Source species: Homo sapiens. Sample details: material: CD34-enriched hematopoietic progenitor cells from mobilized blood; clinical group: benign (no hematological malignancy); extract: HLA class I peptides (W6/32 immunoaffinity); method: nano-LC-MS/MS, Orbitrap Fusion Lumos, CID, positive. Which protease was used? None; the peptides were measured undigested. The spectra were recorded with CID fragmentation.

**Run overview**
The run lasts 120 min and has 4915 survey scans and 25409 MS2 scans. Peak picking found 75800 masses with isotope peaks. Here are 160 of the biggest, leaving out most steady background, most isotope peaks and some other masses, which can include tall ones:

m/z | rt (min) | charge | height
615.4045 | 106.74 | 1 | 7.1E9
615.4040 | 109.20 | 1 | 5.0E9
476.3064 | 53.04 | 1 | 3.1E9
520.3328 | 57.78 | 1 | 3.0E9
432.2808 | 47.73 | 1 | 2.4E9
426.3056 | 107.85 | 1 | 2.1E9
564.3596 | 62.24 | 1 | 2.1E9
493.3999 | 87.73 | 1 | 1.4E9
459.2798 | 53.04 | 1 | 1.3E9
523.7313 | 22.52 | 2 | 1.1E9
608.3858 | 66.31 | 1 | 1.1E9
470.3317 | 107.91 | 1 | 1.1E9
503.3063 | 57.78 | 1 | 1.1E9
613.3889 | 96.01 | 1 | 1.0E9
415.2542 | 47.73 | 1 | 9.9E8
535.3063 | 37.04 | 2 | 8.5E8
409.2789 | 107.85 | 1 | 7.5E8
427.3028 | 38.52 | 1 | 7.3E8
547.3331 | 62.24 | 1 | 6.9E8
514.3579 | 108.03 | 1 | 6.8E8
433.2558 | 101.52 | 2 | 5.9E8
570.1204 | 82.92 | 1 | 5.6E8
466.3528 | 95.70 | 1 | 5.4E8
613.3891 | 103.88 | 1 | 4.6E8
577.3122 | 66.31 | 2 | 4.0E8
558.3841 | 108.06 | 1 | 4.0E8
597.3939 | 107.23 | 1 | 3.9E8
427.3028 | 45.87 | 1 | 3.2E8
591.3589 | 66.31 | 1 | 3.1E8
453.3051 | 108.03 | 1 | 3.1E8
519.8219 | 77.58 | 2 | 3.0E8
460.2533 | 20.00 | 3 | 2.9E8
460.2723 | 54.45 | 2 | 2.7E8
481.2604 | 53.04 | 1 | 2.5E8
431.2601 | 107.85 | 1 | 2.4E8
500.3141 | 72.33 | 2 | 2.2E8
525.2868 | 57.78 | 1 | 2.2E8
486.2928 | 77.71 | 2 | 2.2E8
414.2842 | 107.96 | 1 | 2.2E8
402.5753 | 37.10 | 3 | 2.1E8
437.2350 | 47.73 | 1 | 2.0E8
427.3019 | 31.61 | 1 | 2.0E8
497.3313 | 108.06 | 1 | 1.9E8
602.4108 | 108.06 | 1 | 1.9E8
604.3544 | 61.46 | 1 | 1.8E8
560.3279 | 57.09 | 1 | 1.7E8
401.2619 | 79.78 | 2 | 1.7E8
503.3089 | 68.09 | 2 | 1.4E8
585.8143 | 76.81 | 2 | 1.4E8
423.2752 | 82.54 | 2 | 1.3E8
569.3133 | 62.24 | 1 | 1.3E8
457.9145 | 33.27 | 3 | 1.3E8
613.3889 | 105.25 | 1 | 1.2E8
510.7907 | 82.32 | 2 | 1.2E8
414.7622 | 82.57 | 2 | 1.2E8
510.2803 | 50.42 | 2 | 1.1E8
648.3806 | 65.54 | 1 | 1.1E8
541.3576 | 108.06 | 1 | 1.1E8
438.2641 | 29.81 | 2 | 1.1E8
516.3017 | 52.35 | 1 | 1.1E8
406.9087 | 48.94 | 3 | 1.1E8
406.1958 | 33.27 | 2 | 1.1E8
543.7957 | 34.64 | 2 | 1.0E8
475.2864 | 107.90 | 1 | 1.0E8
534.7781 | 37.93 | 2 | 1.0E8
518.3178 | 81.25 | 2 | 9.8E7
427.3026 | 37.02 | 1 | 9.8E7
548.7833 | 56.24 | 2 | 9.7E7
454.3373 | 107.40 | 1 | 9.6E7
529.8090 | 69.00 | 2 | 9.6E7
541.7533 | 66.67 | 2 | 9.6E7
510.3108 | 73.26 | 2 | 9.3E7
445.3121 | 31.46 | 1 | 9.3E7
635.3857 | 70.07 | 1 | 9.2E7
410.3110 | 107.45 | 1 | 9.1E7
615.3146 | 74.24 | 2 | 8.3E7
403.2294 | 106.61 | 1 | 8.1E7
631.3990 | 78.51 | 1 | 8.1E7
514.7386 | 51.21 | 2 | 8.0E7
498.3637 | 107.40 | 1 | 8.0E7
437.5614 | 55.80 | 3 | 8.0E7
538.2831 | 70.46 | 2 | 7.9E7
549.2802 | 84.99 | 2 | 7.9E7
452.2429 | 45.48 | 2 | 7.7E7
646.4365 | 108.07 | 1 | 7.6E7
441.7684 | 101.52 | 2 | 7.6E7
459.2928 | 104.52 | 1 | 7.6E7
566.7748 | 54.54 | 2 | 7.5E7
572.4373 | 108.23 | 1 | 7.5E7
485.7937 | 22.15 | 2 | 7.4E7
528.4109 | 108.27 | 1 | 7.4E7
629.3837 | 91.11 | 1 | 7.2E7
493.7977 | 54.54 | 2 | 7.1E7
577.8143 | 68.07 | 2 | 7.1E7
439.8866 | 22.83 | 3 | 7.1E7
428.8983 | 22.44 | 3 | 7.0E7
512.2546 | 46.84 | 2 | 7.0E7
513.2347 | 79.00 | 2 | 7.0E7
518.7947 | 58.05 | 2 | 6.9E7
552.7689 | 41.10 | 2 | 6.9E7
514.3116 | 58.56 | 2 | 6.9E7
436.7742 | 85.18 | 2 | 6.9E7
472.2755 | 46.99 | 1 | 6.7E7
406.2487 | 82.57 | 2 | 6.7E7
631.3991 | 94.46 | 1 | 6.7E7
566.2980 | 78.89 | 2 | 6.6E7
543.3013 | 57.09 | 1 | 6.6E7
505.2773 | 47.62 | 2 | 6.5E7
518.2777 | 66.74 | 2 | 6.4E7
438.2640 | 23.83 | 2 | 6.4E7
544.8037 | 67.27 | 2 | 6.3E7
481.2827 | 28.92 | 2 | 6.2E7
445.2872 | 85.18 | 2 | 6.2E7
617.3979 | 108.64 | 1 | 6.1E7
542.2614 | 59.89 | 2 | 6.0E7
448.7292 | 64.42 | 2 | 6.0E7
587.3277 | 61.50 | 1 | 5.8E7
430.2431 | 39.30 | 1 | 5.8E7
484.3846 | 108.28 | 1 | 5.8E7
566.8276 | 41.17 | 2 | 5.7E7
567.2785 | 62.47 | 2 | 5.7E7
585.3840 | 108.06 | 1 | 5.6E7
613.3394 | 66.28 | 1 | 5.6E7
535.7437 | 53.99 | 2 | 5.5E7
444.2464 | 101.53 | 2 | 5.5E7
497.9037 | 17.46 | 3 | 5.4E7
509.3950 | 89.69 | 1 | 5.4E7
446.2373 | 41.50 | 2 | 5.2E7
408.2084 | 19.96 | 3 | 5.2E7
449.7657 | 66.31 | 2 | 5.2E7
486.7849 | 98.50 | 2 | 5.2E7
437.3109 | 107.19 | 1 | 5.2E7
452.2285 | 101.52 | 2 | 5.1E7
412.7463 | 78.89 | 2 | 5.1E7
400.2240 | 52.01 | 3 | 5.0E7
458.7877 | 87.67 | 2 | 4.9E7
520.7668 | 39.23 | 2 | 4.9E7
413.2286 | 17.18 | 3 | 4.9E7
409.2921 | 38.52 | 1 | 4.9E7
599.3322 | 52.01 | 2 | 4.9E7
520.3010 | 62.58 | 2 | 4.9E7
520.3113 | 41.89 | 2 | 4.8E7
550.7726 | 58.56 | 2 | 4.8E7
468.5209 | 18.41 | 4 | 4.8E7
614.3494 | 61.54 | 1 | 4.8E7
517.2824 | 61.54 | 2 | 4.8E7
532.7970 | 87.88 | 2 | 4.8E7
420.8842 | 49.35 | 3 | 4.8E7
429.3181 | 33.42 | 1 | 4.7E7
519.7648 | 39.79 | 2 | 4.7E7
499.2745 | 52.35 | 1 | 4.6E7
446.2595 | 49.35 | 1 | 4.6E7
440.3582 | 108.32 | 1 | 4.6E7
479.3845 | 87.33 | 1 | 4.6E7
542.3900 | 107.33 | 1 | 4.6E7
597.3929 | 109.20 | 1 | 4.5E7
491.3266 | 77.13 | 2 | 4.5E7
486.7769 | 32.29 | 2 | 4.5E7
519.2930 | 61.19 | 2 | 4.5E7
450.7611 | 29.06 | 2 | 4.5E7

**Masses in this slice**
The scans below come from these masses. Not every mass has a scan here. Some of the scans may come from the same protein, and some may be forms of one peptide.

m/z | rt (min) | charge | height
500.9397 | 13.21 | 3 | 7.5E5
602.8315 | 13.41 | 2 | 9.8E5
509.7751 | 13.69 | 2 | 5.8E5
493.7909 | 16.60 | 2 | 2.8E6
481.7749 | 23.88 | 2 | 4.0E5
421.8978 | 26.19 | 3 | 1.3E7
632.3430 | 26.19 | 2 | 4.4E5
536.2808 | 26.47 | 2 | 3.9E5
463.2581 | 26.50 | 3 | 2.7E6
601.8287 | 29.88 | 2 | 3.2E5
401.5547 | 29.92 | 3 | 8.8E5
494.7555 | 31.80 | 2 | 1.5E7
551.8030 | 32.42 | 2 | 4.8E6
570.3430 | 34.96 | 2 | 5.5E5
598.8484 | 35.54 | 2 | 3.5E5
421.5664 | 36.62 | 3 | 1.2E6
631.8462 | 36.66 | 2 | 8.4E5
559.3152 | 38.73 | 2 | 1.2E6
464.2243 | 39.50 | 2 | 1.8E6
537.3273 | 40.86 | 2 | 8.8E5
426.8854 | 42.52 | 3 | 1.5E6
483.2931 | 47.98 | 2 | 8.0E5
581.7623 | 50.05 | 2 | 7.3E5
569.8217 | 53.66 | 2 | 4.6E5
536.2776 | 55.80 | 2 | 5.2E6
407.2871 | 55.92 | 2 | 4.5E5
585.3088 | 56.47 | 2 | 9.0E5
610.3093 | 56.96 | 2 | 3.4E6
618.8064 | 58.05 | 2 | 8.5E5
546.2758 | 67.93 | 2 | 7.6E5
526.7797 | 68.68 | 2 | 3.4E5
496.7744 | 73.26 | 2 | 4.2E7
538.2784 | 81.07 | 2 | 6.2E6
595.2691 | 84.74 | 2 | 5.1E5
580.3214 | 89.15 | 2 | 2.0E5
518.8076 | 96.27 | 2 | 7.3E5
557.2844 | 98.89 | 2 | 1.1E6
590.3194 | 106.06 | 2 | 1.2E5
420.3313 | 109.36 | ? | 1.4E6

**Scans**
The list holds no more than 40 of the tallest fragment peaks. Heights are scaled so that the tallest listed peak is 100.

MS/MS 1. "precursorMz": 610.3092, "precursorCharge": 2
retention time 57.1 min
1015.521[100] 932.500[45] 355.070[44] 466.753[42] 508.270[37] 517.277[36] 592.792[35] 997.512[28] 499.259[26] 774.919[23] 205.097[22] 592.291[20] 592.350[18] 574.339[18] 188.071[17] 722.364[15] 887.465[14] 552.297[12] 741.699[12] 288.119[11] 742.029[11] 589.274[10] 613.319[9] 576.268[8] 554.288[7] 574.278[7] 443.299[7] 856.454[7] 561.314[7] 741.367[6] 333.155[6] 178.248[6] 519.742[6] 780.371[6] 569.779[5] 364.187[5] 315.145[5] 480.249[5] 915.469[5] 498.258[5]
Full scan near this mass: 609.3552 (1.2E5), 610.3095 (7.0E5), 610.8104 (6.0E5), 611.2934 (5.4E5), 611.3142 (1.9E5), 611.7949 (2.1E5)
Assigned peaks:
205.097 → y1
288.119 → b3
315.145 → y2-H2O
333.155 → y2
466.753 → y7²⁺
480.249 → b5-H2O
498.258 → b5
499.259 → b9-H2O²⁺
508.270 → b9²⁺
517.277 → y8²⁺
722.364 → y5
887.465 → b8
915.469 → y7-NH3
932.500 → y7
997.512 → b9-H2O
1015.521 → b9
First choice: GETPIKNFQW
Confidence in the match: near certain, 99%

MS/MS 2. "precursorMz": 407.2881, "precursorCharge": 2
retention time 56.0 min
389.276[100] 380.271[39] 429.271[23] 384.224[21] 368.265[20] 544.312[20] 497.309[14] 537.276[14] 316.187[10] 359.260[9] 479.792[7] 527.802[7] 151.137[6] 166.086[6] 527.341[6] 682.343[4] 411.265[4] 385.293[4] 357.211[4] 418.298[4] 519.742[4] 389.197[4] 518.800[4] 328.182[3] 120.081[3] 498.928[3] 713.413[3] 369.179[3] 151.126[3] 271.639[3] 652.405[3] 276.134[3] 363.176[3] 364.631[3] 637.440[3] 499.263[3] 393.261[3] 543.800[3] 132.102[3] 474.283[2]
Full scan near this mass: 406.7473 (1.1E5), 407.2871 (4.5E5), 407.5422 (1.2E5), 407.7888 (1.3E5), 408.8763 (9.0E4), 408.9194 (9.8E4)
Assigned peaks: none
First choice: not identified

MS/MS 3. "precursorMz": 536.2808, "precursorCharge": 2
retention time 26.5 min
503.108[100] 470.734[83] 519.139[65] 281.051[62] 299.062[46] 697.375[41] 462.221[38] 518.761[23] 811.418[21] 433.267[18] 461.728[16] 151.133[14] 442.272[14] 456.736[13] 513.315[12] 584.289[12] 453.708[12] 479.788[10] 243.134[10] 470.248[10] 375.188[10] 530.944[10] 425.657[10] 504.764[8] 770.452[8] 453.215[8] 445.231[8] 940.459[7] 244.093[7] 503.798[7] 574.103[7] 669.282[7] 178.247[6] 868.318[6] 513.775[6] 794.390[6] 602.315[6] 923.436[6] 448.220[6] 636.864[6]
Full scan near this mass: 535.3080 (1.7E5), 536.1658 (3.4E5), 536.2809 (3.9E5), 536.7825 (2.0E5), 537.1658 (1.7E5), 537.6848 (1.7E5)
Assigned peaks:
243.134 → y2-H2O
375.188 → y3
461.728 → b9-H2O²⁺
462.221 → b9-NH3²⁺
470.248 → b5
470.734 → b9²⁺
584.289 → b6
602.315 → y5
697.375 → b7
794.390 → b8-NH3
811.418 → b8
923.436 → b9-NH3
940.459 → b9
First choice: GRQGANINEI
Confidence in the match: near certain, 99%

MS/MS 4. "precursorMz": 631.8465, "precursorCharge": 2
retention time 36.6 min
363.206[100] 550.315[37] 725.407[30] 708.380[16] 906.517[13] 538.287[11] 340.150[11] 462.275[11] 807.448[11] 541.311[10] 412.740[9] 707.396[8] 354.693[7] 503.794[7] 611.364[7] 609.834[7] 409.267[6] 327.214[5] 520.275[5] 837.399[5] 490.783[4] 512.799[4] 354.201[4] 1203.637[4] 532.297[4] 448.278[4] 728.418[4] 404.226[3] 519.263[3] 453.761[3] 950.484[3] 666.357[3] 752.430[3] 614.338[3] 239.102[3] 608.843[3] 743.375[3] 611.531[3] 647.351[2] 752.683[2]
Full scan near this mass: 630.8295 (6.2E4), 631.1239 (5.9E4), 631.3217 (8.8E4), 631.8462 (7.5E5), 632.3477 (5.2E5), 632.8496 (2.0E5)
Assigned peaks:
239.102 → y2
340.150 → y3
354.201 → b6-H2O²⁺
354.693 → b6-NH3²⁺
363.206 → b6²⁺
404.226 → b7-NH3²⁺
409.267 → b3-NH3
412.740 → b7²⁺
453.761 → b8-NH3²⁺
462.275 → b8²⁺
503.794 → b9-H2O²⁺
512.799 → b9²⁺
520.275 → y5-H2O
538.287 → y5
541.311 → b10²⁺
707.396 → b6-H2O
708.380 → b6-NH3
725.407 → b6
807.448 → b7-NH3
837.399 → y8
906.517 → b8-NH3
950.484 → y9
First choice: RRLPSDVVTGY
Confidence in the match: near certain, 99%

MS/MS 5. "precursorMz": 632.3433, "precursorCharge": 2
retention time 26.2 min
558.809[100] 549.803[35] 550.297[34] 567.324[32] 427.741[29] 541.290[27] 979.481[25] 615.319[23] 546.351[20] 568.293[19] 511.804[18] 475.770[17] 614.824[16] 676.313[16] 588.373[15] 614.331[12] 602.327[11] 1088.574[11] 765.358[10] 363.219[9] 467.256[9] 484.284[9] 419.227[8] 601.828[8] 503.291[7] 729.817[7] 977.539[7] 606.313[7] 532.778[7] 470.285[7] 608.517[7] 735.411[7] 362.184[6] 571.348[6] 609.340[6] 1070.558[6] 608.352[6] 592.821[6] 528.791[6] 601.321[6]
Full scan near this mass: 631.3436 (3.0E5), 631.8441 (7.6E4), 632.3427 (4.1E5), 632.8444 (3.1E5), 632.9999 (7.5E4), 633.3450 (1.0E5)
Assigned peaks:
363.219 → b5²⁺
419.227 → b6-NH3²⁺
427.741 → b6²⁺
475.770 → b7-NH3²⁺
484.284 → b7²⁺
541.290 → b8-NH3²⁺
549.803 → b8²⁺
568.293 → y8²⁺
571.348 → b4-NH3
588.373 → b4
676.313 → y5
979.481 → y7
First choice: KRFRHELMF
Confidence in the match: near certain, 99%

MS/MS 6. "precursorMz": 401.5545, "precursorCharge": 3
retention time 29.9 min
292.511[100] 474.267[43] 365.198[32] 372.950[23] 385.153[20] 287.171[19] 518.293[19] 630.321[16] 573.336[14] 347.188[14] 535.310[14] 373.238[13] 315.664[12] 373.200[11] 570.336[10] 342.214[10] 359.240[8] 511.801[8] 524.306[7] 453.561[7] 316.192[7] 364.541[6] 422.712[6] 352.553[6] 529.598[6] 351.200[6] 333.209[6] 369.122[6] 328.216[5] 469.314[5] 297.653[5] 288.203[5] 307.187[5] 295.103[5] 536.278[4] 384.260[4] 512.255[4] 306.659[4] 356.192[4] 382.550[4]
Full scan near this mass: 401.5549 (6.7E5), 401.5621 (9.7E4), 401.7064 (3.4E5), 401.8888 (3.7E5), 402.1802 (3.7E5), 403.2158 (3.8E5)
Assigned peaks:
287.171 → y5²⁺
288.203 → y2
306.659 → b6-H2O²⁺
315.664 → b6²⁺
342.214 → y3-NH3
356.192 → b7-H2O²⁺
359.240 → y3
365.198 → b7²⁺
382.550 → y10³⁺
422.712 → b8²⁺
474.267 → y4
536.278 → b10²⁺
573.336 → y5
630.321 → b6
First choice: GRVSTEVDARL
Confidence in the match: near certain, 99%

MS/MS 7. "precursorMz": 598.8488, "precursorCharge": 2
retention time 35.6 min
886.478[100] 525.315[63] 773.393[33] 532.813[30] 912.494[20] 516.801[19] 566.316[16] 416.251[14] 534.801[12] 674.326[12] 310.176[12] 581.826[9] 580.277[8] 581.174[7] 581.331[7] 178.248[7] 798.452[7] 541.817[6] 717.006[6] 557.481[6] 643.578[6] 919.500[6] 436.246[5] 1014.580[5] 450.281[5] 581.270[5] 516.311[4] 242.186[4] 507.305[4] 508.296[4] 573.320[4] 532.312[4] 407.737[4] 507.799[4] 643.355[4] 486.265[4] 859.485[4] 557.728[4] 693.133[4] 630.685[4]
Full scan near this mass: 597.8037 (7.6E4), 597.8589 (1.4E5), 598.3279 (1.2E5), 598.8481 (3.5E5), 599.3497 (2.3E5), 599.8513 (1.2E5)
Assigned peaks:
407.737 → b6-NH3²⁺
416.251 → b6²⁺
507.305 → b8-H2O²⁺
507.799 → b8-NH3²⁺
508.296 → b8-NH3²⁺ M+1
516.311 → b8²⁺
534.801 → y8²⁺
798.452 → y6
912.494 → y7
1014.580 → b8-NH3
First choice: KRNYIRLSF
Confidence in the match: near certain, 99%

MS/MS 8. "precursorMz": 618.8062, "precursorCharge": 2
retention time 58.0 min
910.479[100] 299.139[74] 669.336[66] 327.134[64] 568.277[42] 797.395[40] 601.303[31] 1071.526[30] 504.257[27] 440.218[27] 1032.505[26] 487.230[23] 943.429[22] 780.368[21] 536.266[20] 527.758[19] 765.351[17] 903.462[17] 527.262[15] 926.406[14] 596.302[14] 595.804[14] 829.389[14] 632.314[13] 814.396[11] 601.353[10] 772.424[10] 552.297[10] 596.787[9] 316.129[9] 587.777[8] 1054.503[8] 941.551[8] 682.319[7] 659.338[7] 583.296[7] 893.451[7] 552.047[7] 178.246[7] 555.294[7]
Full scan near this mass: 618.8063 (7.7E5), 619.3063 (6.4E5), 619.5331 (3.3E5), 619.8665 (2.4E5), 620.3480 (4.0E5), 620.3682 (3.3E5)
Assigned peaks:
299.139 → a2
327.134 → b2
440.218 → b3
527.262 → b9-H2O²⁺
527.758 → b9-NH3²⁺
536.266 → b9²⁺
555.294 → y4
568.277 → b4
669.336 → y6
682.319 → b6
780.368 → y7-NH3
797.395 → y7
829.389 → b7
893.451 → y8-NH3
910.479 → y8
926.406 → b8-NH3
943.429 → b8
1054.503 → b9-NH3
1071.526 → b9
First choice: YYLQGGFNKF
Confidence in the match: near certain, 99%

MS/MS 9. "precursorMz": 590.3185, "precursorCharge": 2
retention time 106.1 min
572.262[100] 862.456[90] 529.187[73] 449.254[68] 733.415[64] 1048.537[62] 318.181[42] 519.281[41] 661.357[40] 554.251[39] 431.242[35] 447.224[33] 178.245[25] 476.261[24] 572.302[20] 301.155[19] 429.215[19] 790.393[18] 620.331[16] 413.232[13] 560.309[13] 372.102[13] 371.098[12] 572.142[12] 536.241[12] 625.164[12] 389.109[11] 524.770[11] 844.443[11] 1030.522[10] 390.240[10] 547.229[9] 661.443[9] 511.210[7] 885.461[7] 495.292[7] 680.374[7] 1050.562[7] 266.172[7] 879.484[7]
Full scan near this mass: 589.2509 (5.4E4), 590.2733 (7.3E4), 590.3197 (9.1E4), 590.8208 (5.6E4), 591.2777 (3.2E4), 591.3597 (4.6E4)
Assigned peaks:
318.181 → y2
390.240 → b3
429.215 → y3-H2O
447.224 → y3
519.281 → b4
560.309 → y4
620.331 → b5
661.357 → y5
733.415 → b6
790.393 → y6
844.443 → b7-H2O
862.456 → b7
1030.522 → b8-H2O
1048.537 → b8
First choice: YLLETLEWL
Confidence in the match: near certain, 99%

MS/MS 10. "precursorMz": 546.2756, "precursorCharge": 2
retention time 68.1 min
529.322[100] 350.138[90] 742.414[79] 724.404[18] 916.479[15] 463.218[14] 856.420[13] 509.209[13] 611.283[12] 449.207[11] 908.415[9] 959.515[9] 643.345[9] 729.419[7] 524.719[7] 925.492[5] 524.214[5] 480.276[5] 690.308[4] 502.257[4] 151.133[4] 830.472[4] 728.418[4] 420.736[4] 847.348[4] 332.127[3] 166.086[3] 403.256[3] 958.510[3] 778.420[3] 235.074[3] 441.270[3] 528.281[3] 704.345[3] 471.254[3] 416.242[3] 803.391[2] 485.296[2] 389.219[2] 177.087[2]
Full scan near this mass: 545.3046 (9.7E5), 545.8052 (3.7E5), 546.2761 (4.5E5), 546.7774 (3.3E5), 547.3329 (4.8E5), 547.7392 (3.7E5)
Assigned peaks:
235.074 → y2-H2O
332.127 → y3-H2O
350.138 → y3
449.207 → y4
643.345 → b5
724.404 → b6-H2O
742.414 → b6
First choice: ILWETVPSM(+15.99)
Confidence in the match: very likely, 90%

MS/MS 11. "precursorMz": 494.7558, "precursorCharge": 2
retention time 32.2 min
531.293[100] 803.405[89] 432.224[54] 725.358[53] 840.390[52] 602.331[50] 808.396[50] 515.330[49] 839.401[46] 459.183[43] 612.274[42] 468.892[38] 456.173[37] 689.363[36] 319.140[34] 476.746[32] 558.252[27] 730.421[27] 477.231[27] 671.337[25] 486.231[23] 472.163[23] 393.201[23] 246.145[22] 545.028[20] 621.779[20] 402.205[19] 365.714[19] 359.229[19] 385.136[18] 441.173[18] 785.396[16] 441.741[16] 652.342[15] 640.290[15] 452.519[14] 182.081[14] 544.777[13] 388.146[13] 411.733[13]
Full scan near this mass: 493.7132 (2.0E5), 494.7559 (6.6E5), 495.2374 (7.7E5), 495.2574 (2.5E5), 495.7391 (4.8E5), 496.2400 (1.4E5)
Assigned peaks:
246.145 → y2
359.229 → y3
365.714 → y7²⁺
385.136 → b4-H2O
456.173 → b5-H2O
515.330 → y4
612.274 → b6-H2O
725.358 → b7-H2O
730.421 → y7
839.401 → b8-H2O
840.390 → b8-NH3
First choice: EESGARINI
Confidence in the match: near certain, 99%
Likely interfering peptide: GENSAVLHY/2 at m/z 495.24, with y1 182.081, y2 319.140, b4 388.146, y3 432.224, b5 459.183, y4 531.293, b6 558.252, y5 602.331, b7 671.337, y6 689.363, y7 803.405, b8 808.396

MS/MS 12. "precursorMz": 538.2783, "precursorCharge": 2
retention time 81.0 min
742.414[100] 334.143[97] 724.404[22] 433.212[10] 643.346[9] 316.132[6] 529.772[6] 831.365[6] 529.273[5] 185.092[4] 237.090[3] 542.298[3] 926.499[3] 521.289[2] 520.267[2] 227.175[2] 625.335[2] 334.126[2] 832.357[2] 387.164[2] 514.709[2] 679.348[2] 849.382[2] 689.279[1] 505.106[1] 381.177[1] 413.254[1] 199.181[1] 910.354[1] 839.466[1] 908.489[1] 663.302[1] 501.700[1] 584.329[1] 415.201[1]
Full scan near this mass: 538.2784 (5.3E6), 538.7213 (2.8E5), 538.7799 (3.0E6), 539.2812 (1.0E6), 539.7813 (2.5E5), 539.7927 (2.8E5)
Relative to scan 10, this peptide measures about 15.99 Da lighter. Recurring here: scan 10's b5 and b6. Shifted by that mass: that scan's y3 to 334.143, y4 to 433.212.
Assigned peaks:
185.092 → int PS
199.181 → a2
227.175 → b2
237.090 → y2
316.132 → y3-H2O
334.143 → y3
413.254 → b3
415.201 → y4-H2O
433.212 → y4
529.273 → prec-H2O²⁺
529.772 → prec-H2O²⁺ M+1
542.298 → b4
625.335 → b5-H2O
643.346 → b5
663.302 → y6
724.404 → b6-H2O
742.414 → b6
831.365 → y7-H2O
839.466 → b7
849.382 → y7
908.489 → b8-H2O
926.499 → b8
First choice: ILWETVPSM
Confidence in the match: near certain, 99%

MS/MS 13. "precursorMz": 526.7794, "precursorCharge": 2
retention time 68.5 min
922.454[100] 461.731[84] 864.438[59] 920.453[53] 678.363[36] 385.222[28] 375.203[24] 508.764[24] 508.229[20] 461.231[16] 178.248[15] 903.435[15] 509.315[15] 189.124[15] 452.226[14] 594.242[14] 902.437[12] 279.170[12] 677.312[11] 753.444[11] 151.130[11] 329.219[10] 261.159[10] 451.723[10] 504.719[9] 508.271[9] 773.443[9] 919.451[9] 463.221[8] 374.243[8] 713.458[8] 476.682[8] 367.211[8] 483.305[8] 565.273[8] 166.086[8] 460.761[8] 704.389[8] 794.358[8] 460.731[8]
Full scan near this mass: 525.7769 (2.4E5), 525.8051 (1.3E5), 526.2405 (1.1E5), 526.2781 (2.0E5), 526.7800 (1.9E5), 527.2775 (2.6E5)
Assigned peaks:
189.124 → y2
375.203 → y3
452.226 → b8-H2O²⁺
461.231 → b8²⁺
565.273 → b5
678.363 → b6
864.438 → b7
First choice: SRFSSLWGL
Confidence in the match: near certain, 99%

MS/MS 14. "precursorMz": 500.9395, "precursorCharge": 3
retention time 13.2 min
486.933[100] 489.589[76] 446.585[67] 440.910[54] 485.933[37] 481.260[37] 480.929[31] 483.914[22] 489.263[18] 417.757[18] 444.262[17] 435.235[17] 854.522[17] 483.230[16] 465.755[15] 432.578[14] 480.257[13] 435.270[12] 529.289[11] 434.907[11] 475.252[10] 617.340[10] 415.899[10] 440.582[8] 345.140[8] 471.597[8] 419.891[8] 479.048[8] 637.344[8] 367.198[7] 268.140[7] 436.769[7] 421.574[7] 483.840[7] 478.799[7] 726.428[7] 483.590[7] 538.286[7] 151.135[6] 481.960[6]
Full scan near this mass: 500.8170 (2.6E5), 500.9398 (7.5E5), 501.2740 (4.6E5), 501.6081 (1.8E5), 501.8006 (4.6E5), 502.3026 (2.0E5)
Assigned peaks:
268.140 → b2
367.198 → y3
465.755 → y7²⁺
617.340 → y9²⁺
637.344 → y5
First choice: (-17.03)-QRFRHRNRKGY
Confidence in the match: very likely, 90%

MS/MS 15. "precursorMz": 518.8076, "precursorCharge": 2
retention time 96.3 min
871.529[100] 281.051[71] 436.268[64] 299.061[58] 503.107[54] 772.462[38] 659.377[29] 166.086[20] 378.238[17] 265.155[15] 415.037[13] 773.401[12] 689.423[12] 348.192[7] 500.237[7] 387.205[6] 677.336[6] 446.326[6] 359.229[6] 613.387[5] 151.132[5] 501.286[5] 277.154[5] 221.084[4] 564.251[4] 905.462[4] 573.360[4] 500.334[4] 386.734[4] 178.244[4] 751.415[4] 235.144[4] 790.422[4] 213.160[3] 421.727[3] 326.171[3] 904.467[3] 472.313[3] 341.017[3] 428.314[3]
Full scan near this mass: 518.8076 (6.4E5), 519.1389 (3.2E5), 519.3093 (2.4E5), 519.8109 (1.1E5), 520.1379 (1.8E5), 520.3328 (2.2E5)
Assigned peaks:
166.086 → y1
265.155 → y2
277.154 → b2
348.192 → b3
378.238 → y3
659.377 → b6
689.423 → y6
772.462 → b7
871.529 → b8
First choice: IYAPTLLVF
Confidence in the match: near certain, 99%

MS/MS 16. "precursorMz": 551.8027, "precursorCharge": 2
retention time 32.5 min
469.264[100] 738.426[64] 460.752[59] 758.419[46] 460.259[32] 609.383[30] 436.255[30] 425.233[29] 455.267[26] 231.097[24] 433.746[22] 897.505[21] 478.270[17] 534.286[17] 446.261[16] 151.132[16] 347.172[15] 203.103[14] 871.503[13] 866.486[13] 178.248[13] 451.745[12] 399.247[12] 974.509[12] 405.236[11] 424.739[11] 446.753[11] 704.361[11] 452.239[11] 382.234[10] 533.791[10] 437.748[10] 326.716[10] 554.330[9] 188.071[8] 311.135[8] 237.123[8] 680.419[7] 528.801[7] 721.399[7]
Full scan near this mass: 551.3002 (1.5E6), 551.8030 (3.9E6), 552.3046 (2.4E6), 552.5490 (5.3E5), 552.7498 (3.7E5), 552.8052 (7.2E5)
Assigned peaks:
237.123 → y2
347.172 → y3-H2O
399.247 → b3
424.739 → b7-H2O²⁺
425.233 → b7-NH3²⁺
433.746 → b7²⁺
460.259 → b8-H2O²⁺
460.752 → b8-NH3²⁺
469.264 → b8²⁺
609.383 → b5
704.361 → y6
721.399 → b6-NH3
738.426 → b6
866.486 → b7
974.509 → y8
First choice: KRNPLEQAF
Confidence in the match: near certain, 99%

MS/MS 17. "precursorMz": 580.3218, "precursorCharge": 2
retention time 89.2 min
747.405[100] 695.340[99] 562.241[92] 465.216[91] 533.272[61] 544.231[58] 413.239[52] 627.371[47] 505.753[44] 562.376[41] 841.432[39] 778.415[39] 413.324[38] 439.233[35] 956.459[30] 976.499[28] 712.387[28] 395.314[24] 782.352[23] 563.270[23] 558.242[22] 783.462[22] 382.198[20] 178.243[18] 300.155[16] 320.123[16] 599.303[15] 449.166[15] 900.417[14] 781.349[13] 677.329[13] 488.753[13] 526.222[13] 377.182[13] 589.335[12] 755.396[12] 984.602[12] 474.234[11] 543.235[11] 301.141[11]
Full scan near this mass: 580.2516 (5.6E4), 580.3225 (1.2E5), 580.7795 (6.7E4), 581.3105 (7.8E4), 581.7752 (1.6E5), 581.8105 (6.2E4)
Assigned peaks:
300.155 → b3
377.182 → y3
413.239 → b4
533.272 → y5
627.371 → b6
747.405 → y7
783.462 → b8
First choice: GELITIGVATW
Confidence in the match: very likely, 90%

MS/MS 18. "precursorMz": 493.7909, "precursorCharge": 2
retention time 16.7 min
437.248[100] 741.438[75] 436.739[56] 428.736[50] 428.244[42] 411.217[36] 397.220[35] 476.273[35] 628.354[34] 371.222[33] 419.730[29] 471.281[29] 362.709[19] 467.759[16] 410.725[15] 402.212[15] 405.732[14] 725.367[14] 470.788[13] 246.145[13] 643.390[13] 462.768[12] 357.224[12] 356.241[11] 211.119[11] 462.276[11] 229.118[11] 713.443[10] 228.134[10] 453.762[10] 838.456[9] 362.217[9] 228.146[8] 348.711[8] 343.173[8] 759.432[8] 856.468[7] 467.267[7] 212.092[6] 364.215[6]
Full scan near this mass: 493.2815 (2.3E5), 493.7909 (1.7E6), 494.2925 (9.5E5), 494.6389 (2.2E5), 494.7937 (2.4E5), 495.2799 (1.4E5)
Assigned peaks:
211.119 → b2-NH3
228.134 → y2-H2O
228.146 → b2
229.118 → y2-NH3
246.145 → y2
356.241 → b3
362.217 → b7-H2O²⁺
362.709 → b7-NH3²⁺
371.222 → b7²⁺
419.730 → b8-NH3²⁺
428.244 → b8²⁺
628.354 → b6
713.443 → a7
741.438 → b7
759.432 → y7
838.456 → b8-NH3
First choice: ARKSGQLNL
Confidence in the match: near certain, 99%

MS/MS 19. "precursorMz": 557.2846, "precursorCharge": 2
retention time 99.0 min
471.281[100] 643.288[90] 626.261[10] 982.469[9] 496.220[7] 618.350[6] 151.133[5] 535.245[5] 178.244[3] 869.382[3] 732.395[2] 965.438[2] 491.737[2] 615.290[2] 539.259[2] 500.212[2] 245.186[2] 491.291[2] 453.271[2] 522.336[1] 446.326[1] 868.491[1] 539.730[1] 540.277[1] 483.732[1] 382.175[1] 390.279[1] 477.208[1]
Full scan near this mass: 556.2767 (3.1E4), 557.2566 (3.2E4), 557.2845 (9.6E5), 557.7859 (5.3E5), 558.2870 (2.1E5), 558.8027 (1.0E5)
Assigned peaks:
245.186 → y2
382.175 → b3
453.271 → y4-H2O
471.281 → y4
496.220 → b4
615.290 → a5
618.350 → y5
626.261 → b5-NH3
643.288 → b5
732.395 → y6
869.382 → b7
965.438 → b8-NH3
982.469 → b8
First choice: AYFNFPELL
Confidence in the match: near certain, 99%

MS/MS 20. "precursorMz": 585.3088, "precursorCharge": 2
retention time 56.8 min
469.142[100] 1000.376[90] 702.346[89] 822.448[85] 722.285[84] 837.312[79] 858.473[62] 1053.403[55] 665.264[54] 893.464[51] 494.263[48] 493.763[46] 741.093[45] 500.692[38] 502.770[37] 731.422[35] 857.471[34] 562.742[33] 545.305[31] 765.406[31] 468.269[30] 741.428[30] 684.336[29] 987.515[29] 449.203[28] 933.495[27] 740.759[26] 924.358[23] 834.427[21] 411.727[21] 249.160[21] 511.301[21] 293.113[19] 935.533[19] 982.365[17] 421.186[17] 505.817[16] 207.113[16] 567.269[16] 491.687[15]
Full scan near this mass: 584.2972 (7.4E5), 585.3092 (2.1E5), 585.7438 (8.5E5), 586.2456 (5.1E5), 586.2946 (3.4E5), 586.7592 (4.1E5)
Assigned peaks:
249.160 → a2
449.203 → b4
893.464 → y8
First choice: LYGDLEAILY
Confidence in the match: toss-up, 60%

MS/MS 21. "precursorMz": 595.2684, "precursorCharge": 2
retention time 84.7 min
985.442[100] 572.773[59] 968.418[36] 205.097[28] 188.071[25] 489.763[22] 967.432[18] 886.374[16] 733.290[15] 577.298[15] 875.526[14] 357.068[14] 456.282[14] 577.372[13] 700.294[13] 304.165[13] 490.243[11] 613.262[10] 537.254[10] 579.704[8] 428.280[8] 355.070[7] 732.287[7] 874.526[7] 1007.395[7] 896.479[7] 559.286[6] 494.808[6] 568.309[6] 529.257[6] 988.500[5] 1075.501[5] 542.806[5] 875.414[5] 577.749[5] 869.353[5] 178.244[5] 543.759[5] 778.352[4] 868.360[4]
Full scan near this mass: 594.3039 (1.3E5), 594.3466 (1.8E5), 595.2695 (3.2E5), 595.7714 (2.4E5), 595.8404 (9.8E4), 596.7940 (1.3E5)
Assigned peaks:
205.097 → y1
304.165 → y2
490.243 → y3
613.262 → b5
700.294 → b6
778.352 → y6
868.360 → b7-H2O
869.353 → b7-NH3
886.374 → b7
967.432 → b8-H2O
968.418 → b8-NH3
985.442 → b8
First choice: YFTSNSWVW
Confidence in the match: near certain, 99%

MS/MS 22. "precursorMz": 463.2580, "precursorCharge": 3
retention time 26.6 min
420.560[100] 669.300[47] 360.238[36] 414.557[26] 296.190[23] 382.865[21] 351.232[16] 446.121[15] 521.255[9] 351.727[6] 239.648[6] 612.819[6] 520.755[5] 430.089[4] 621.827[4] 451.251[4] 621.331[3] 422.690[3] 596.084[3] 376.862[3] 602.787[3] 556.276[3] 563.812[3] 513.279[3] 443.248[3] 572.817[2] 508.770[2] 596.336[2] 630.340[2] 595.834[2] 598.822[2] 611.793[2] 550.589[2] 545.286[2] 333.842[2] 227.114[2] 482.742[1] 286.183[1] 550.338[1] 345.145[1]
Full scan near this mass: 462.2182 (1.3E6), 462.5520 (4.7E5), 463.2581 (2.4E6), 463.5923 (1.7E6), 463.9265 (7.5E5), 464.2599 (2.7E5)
Assigned peaks:
227.114 → b2-NH3
351.727 → y5-NH3²⁺
360.238 → y5²⁺
482.742 → b7-NH3²⁺
556.276 → b8-NH3²⁺
563.812 → y8-H2O²⁺
572.817 → y8²⁺
612.819 → b9-NH3²⁺
621.331 → b9²⁺
621.827 → b9²⁺ M+1
669.300 → b5
First choice: SRFYDRRFLK
Confidence in the match: very likely, 90%

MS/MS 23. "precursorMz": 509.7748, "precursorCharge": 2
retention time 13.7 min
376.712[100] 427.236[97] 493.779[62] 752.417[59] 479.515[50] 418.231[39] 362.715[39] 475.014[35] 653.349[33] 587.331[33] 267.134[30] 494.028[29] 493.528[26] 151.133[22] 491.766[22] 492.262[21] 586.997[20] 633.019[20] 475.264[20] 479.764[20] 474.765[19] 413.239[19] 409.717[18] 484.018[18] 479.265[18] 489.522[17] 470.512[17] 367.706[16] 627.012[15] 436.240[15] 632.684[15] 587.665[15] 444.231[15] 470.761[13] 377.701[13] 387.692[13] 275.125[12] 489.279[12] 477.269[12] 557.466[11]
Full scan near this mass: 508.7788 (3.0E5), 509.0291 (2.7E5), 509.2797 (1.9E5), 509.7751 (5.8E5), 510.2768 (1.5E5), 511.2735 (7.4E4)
Assigned peaks:
267.134 → y2
367.706 → b7-H2O²⁺
376.712 → b7²⁺
418.231 → b8-H2O²⁺
427.236 → b8²⁺
653.349 → b6
752.417 → b7
First choice: KRSSGHVTF
Confidence in the match: very likely, 90%

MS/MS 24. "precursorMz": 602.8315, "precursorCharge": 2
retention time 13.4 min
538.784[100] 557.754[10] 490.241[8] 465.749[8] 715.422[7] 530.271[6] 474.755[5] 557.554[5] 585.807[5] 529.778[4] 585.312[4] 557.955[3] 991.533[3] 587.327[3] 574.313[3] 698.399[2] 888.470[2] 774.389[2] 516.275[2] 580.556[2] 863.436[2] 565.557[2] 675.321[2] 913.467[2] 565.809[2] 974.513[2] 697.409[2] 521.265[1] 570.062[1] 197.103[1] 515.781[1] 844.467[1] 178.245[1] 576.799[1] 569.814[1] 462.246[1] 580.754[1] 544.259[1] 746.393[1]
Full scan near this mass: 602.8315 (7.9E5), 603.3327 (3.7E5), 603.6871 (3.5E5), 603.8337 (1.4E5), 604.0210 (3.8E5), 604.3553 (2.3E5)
Assigned peaks:
197.103 → b2-NH3
462.246 → a4
465.749 → b8²⁺
490.241 → b4
521.265 → b9-NH3²⁺
529.778 → b9²⁺
565.809 → y9-NH3²⁺
675.321 → b6
698.399 → y6-NH3
715.422 → y6
746.393 → a7
774.389 → b7
844.467 → y7
913.467 → b8-NH3
974.513 → y8-NH3
991.533 → y8
First choice: GRFEGQVRQK
Confidence in the match: near certain, 99%

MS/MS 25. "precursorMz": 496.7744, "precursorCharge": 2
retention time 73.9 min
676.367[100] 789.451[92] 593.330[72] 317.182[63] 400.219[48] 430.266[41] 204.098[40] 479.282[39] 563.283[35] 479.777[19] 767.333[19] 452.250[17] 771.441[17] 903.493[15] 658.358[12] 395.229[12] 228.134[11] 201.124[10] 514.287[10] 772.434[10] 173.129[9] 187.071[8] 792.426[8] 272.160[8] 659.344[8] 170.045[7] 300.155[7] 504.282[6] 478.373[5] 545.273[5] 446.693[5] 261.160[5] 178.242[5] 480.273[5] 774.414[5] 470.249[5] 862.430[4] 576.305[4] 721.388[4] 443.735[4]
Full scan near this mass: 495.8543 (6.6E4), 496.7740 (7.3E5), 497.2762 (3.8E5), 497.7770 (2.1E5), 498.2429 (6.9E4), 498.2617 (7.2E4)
Assigned peaks:
173.129 → a2
187.071 → y2-NH3
201.124 → b2
204.098 → y2
228.134 → int IN
272.160 → b3
300.155 → y3-NH3
317.182 → y3
400.219 → b4
430.266 → y4
504.282 → int YLIN
545.273 → b5-H2O
563.283 → b5
576.305 → y5-NH3
593.330 → y5
658.358 → b6-H2O
659.344 → b6-NH3
676.367 → b6
721.388 → y6
771.441 → b7-H2O
789.451 → b7
792.426 → y7
903.493 → b8
First choice: SLAQYLINA
Confidence in the match: near certain, 99%

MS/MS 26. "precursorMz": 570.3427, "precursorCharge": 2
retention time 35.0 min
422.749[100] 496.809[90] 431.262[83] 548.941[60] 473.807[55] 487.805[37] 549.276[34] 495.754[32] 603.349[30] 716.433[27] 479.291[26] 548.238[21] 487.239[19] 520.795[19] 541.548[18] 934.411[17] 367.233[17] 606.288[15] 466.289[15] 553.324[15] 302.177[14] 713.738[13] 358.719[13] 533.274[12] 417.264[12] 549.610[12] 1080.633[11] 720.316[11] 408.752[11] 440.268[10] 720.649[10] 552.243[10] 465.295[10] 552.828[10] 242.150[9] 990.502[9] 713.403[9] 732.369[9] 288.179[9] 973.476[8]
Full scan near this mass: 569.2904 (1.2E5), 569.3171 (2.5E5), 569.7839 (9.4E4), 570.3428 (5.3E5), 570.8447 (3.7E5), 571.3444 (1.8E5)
Assigned peaks:
302.177 → b5-NH3²⁺
358.719 → b6-NH3²⁺
367.233 → b6²⁺
422.749 → b7-NH3²⁺
431.262 → b7²⁺
466.289 → b4-NH3
479.291 → b8-NH3²⁺
487.805 → b8²⁺
603.349 → b5-NH3
716.433 → b6-NH3
First choice: RRAVHLQLF
Confidence in the match: very likely, 90%

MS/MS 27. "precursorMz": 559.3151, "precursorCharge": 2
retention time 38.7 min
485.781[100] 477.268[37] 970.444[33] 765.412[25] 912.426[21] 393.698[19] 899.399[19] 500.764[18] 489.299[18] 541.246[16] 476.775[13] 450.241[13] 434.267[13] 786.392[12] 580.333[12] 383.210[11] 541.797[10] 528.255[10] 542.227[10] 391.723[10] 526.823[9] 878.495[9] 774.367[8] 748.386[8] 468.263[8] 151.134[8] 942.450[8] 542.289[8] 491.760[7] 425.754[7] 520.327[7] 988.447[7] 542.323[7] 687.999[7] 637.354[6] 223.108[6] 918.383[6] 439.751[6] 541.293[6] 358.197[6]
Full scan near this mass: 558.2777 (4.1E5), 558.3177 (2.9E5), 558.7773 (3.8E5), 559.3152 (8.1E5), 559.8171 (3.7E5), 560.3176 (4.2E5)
Assigned peaks:
223.108 → y2
383.210 → b7-NH3²⁺
391.723 → b7²⁺
439.751 → b8-NH3²⁺
468.263 → b9-NH3²⁺
476.775 → b9²⁺
580.333 → b5-NH3
637.354 → b6-NH3
765.412 → b7-NH3
878.495 → b8-NH3
First choice: RRNGLGQLGF
Confidence in the match: very likely, 90%

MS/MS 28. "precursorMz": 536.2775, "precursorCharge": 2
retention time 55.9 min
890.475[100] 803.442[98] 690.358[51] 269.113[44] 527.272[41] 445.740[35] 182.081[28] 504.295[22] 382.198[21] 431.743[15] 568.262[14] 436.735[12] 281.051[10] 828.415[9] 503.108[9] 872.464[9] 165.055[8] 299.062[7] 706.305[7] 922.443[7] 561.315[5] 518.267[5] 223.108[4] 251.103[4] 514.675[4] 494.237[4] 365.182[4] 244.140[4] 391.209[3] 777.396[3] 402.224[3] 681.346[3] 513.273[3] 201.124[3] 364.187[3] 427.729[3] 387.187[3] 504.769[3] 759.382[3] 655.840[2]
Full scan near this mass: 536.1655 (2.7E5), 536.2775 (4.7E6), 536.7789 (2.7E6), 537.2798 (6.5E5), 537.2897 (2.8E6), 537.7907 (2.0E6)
Assigned peaks:
182.081 → y1
201.124 → int IS
251.103 → y2-H2O
269.113 → y2
364.187 → y3-H2O
382.198 → y3
402.224 → b6²⁺
436.735 → b7-H2O²⁺
445.740 → b7²⁺
527.272 → prec-H2O²⁺
561.315 → b4
690.358 → b5
803.442 → b6
872.464 → b7-H2O
890.475 → b7
First choice: KEFREISY
Confidence in the match: likely, 75%
Not ruled out: KERFEISY (long shot, 10%)
These differ by one swap of neighbours.

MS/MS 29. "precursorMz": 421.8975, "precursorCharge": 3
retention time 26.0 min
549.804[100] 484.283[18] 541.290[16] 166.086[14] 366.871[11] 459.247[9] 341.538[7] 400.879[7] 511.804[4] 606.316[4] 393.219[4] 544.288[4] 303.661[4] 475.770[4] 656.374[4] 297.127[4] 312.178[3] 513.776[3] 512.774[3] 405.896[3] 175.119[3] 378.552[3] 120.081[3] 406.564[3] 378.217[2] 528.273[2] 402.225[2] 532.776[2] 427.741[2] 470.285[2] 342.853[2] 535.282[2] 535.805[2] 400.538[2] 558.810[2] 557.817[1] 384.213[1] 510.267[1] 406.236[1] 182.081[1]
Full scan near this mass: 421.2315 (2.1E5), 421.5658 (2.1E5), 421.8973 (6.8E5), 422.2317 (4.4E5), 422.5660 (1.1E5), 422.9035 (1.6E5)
Same neutral mass as scan 5, in a different charge state and at about the same time. Shared peaks include that scan's b6²⁺, b7²⁺ and b8²⁺.
Assigned peaks:
120.081 → imm(F)
166.086 → y1
297.127 → y2
427.741 → b6²⁺
475.770 → b7-NH3²⁺
484.283 → b7²⁺
541.290 → b8-NH3²⁺
549.804 → b8²⁺
First choice: KRFRHELMF
Confidence in the match: very likely, 90%

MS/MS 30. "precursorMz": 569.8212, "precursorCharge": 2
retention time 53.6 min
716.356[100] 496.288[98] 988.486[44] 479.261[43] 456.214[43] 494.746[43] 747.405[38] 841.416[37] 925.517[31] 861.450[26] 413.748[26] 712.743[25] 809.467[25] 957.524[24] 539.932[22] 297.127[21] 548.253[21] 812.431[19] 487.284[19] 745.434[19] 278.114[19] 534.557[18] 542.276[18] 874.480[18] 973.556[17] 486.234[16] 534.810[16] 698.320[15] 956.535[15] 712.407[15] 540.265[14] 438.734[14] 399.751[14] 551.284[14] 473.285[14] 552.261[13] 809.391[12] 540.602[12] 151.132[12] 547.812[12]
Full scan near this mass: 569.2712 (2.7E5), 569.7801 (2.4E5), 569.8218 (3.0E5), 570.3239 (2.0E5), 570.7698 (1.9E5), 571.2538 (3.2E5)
Assigned peaks:
413.748 → b7²⁺
487.284 → b8²⁺
809.467 → b7-NH3
812.431 → y6
925.517 → y7
956.535 → b8-NH3
973.556 → b8
First choice: GRITIREFF
Confidence in the match: very likely, 90%

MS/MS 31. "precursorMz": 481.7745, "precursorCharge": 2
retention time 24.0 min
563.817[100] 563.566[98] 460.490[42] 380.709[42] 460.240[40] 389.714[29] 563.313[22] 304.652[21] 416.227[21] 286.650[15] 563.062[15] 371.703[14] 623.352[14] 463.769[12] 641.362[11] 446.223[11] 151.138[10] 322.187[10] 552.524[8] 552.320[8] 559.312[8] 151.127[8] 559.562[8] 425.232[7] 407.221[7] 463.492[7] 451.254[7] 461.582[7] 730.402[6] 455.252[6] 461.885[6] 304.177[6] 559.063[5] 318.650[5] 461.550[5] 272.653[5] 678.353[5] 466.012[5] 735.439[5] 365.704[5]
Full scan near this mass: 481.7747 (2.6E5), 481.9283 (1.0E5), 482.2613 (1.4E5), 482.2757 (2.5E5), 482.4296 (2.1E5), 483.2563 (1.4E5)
Assigned peaks:
304.177 → b3-H2O
322.187 → b3
365.704 → b7²⁺
380.709 → y7-H2O²⁺
389.714 → y7²⁺
407.221 → b8-H2O²⁺
416.227 → b8²⁺
425.232 → y8²⁺
623.352 → y6-H2O
641.362 → y6
730.402 → b7
First choice: LAHLTGHTL
Confidence in the match: very likely, 85%
Not ruled out: ALHSAIHTI (long shot, 5%)
The evidence is split between these peptides.

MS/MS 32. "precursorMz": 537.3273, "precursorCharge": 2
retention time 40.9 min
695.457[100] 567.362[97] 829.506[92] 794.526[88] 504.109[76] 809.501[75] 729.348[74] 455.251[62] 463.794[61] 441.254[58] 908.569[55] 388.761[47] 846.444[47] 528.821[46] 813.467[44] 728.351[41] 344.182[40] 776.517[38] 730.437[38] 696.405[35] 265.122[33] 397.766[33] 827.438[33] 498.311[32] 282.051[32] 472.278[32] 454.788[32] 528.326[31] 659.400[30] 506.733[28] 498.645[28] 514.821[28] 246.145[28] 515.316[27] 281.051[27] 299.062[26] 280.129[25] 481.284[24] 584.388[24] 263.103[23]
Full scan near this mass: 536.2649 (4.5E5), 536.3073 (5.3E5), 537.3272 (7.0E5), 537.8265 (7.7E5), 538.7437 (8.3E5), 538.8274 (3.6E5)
Assigned peaks:
263.103 → y2-NH3
280.129 → y2
388.761 → b7-H2O²⁺
397.766 → b7²⁺
454.788 → b8²⁺
528.326 → prec-H2O²⁺
567.362 → b5
695.457 → b6
776.517 → b7-H2O
794.526 → b7
908.569 → b8
First choice: IRTPVKVNF
Confidence in the match: near certain, 99%
Likely interfering peptide: KRFQVAVNL/2 at m/z 537.82, with y2 246.145, y5 515.316, b5 659.400, b6 730.437, b7 829.506

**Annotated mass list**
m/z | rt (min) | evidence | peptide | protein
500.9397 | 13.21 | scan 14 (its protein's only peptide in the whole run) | (-17.03)-QRFRHRNRKGY | VTN (rests on one peptide)
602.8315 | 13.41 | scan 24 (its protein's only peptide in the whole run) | GRFEGQVRQK | MEN1 (rests on one peptide)
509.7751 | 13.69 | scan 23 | KRSSGHVTF | TRPM2
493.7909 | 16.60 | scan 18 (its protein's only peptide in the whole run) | ARKSGQLNL | LRRC40 (rests on one peptide)
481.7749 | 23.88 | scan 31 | LAHLTGHTL | -
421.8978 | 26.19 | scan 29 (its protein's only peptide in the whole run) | KRFRHELMF | USP33 (rests on one peptide)
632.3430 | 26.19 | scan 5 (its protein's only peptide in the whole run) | KRFRHELMF | USP33 (rests on one peptide)
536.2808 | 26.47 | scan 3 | GRQGANINEI | PCBP1
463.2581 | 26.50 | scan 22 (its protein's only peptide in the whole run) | SRFYDRRFLK | NDUFB5 (rests on one peptide)
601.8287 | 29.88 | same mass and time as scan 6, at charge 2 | GRVSTEVDARL | TALDO1
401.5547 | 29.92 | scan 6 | GRVSTEVDARL | TALDO1
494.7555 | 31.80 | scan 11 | EESGARINI | PCBP1 (or a close relative)
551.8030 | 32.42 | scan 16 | KRNPLEQAF | FAR1
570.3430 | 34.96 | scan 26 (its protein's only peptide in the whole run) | RRAVHLQLF | DENND1C (rests on one peptide)
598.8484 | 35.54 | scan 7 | KRNYIRLSF | POLE
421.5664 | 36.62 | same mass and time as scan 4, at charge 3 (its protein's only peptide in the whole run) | RRLPSDVVTGY | INO80C (rests on one peptide)
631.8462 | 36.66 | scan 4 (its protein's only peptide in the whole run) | RRLPSDVVTGY | INO80C (rests on one peptide)
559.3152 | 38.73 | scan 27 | RRNGLGQLGF | SIPA1L1 (or a close relative)
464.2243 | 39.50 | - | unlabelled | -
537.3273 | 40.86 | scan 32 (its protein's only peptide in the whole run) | IRTPVKVNF | NFATC2 (rests on one peptide)
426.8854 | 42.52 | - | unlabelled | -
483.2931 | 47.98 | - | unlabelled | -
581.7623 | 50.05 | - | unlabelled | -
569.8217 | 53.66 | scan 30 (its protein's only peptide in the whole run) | GRITIREFF | KNL1 (rests on one peptide)
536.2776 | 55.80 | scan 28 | KEFREISY (uncertain) | PARP1, if the peptide is right
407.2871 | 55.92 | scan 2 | unlabelled | -
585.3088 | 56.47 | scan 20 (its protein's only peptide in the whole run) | LYGDLEAILY (uncertain) | Uncharacterized protein FLJ43738 (Q6ZUG5), if the peptide is right (rests on one peptide)
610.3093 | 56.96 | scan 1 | GETPIKNFQW | PIK3CG
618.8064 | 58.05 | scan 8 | YYLQGGFNKF | DUSP7
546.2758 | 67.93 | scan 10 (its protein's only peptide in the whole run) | ILWETVPSM(+15.99) | FNDC3B (rests on one peptide)
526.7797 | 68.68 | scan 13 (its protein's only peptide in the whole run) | SRFSSLWGL | TIAM1 (rests on one peptide)
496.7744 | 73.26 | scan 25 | SLAQYLINA | PCBP1 (or a close relative)
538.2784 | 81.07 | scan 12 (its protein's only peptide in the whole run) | ILWETVPSM | FNDC3B (rests on one peptide)
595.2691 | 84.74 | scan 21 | YFTSNSWVW | FAR1
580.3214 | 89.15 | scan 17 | GELITIGVATW | TRPM2
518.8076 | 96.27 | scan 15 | IYAPTLLVF | DNAJC16
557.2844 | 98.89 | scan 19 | AYFNFPELL | DDX60
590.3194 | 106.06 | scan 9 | YLLETLEWL | POLE
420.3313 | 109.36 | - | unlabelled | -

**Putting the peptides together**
- Scans 3, 11 and 25: 3 peptides of Poly(rC)-binding protein 1 (PCBP1, Q15365). These scans cover residues 41-49, 296-305 and 337-345 of its 356 residues. 2 of the peptides could also come from a close relative.
- Scans 7 and 9: 2 peptides of DNA polymerase epsilon catalytic subunit A (POLE, Q07864). These scans cover residues 149-157 and 2269-2277 of its 2286 residues.
- Scans 16 and 21: 2 peptides of Fatty acyl-CoA reductase 1 (FAR1, Q8WVX9). These scans cover residues 327-335 and 393-401 of its 515 residues.
- Scans 17 and 23: 2 peptides of Transient receptor potential cation channel subfamily M member 2 (TRPM2, O94759). These scans cover residues 234-244 and 609-617 of its 1503 residues.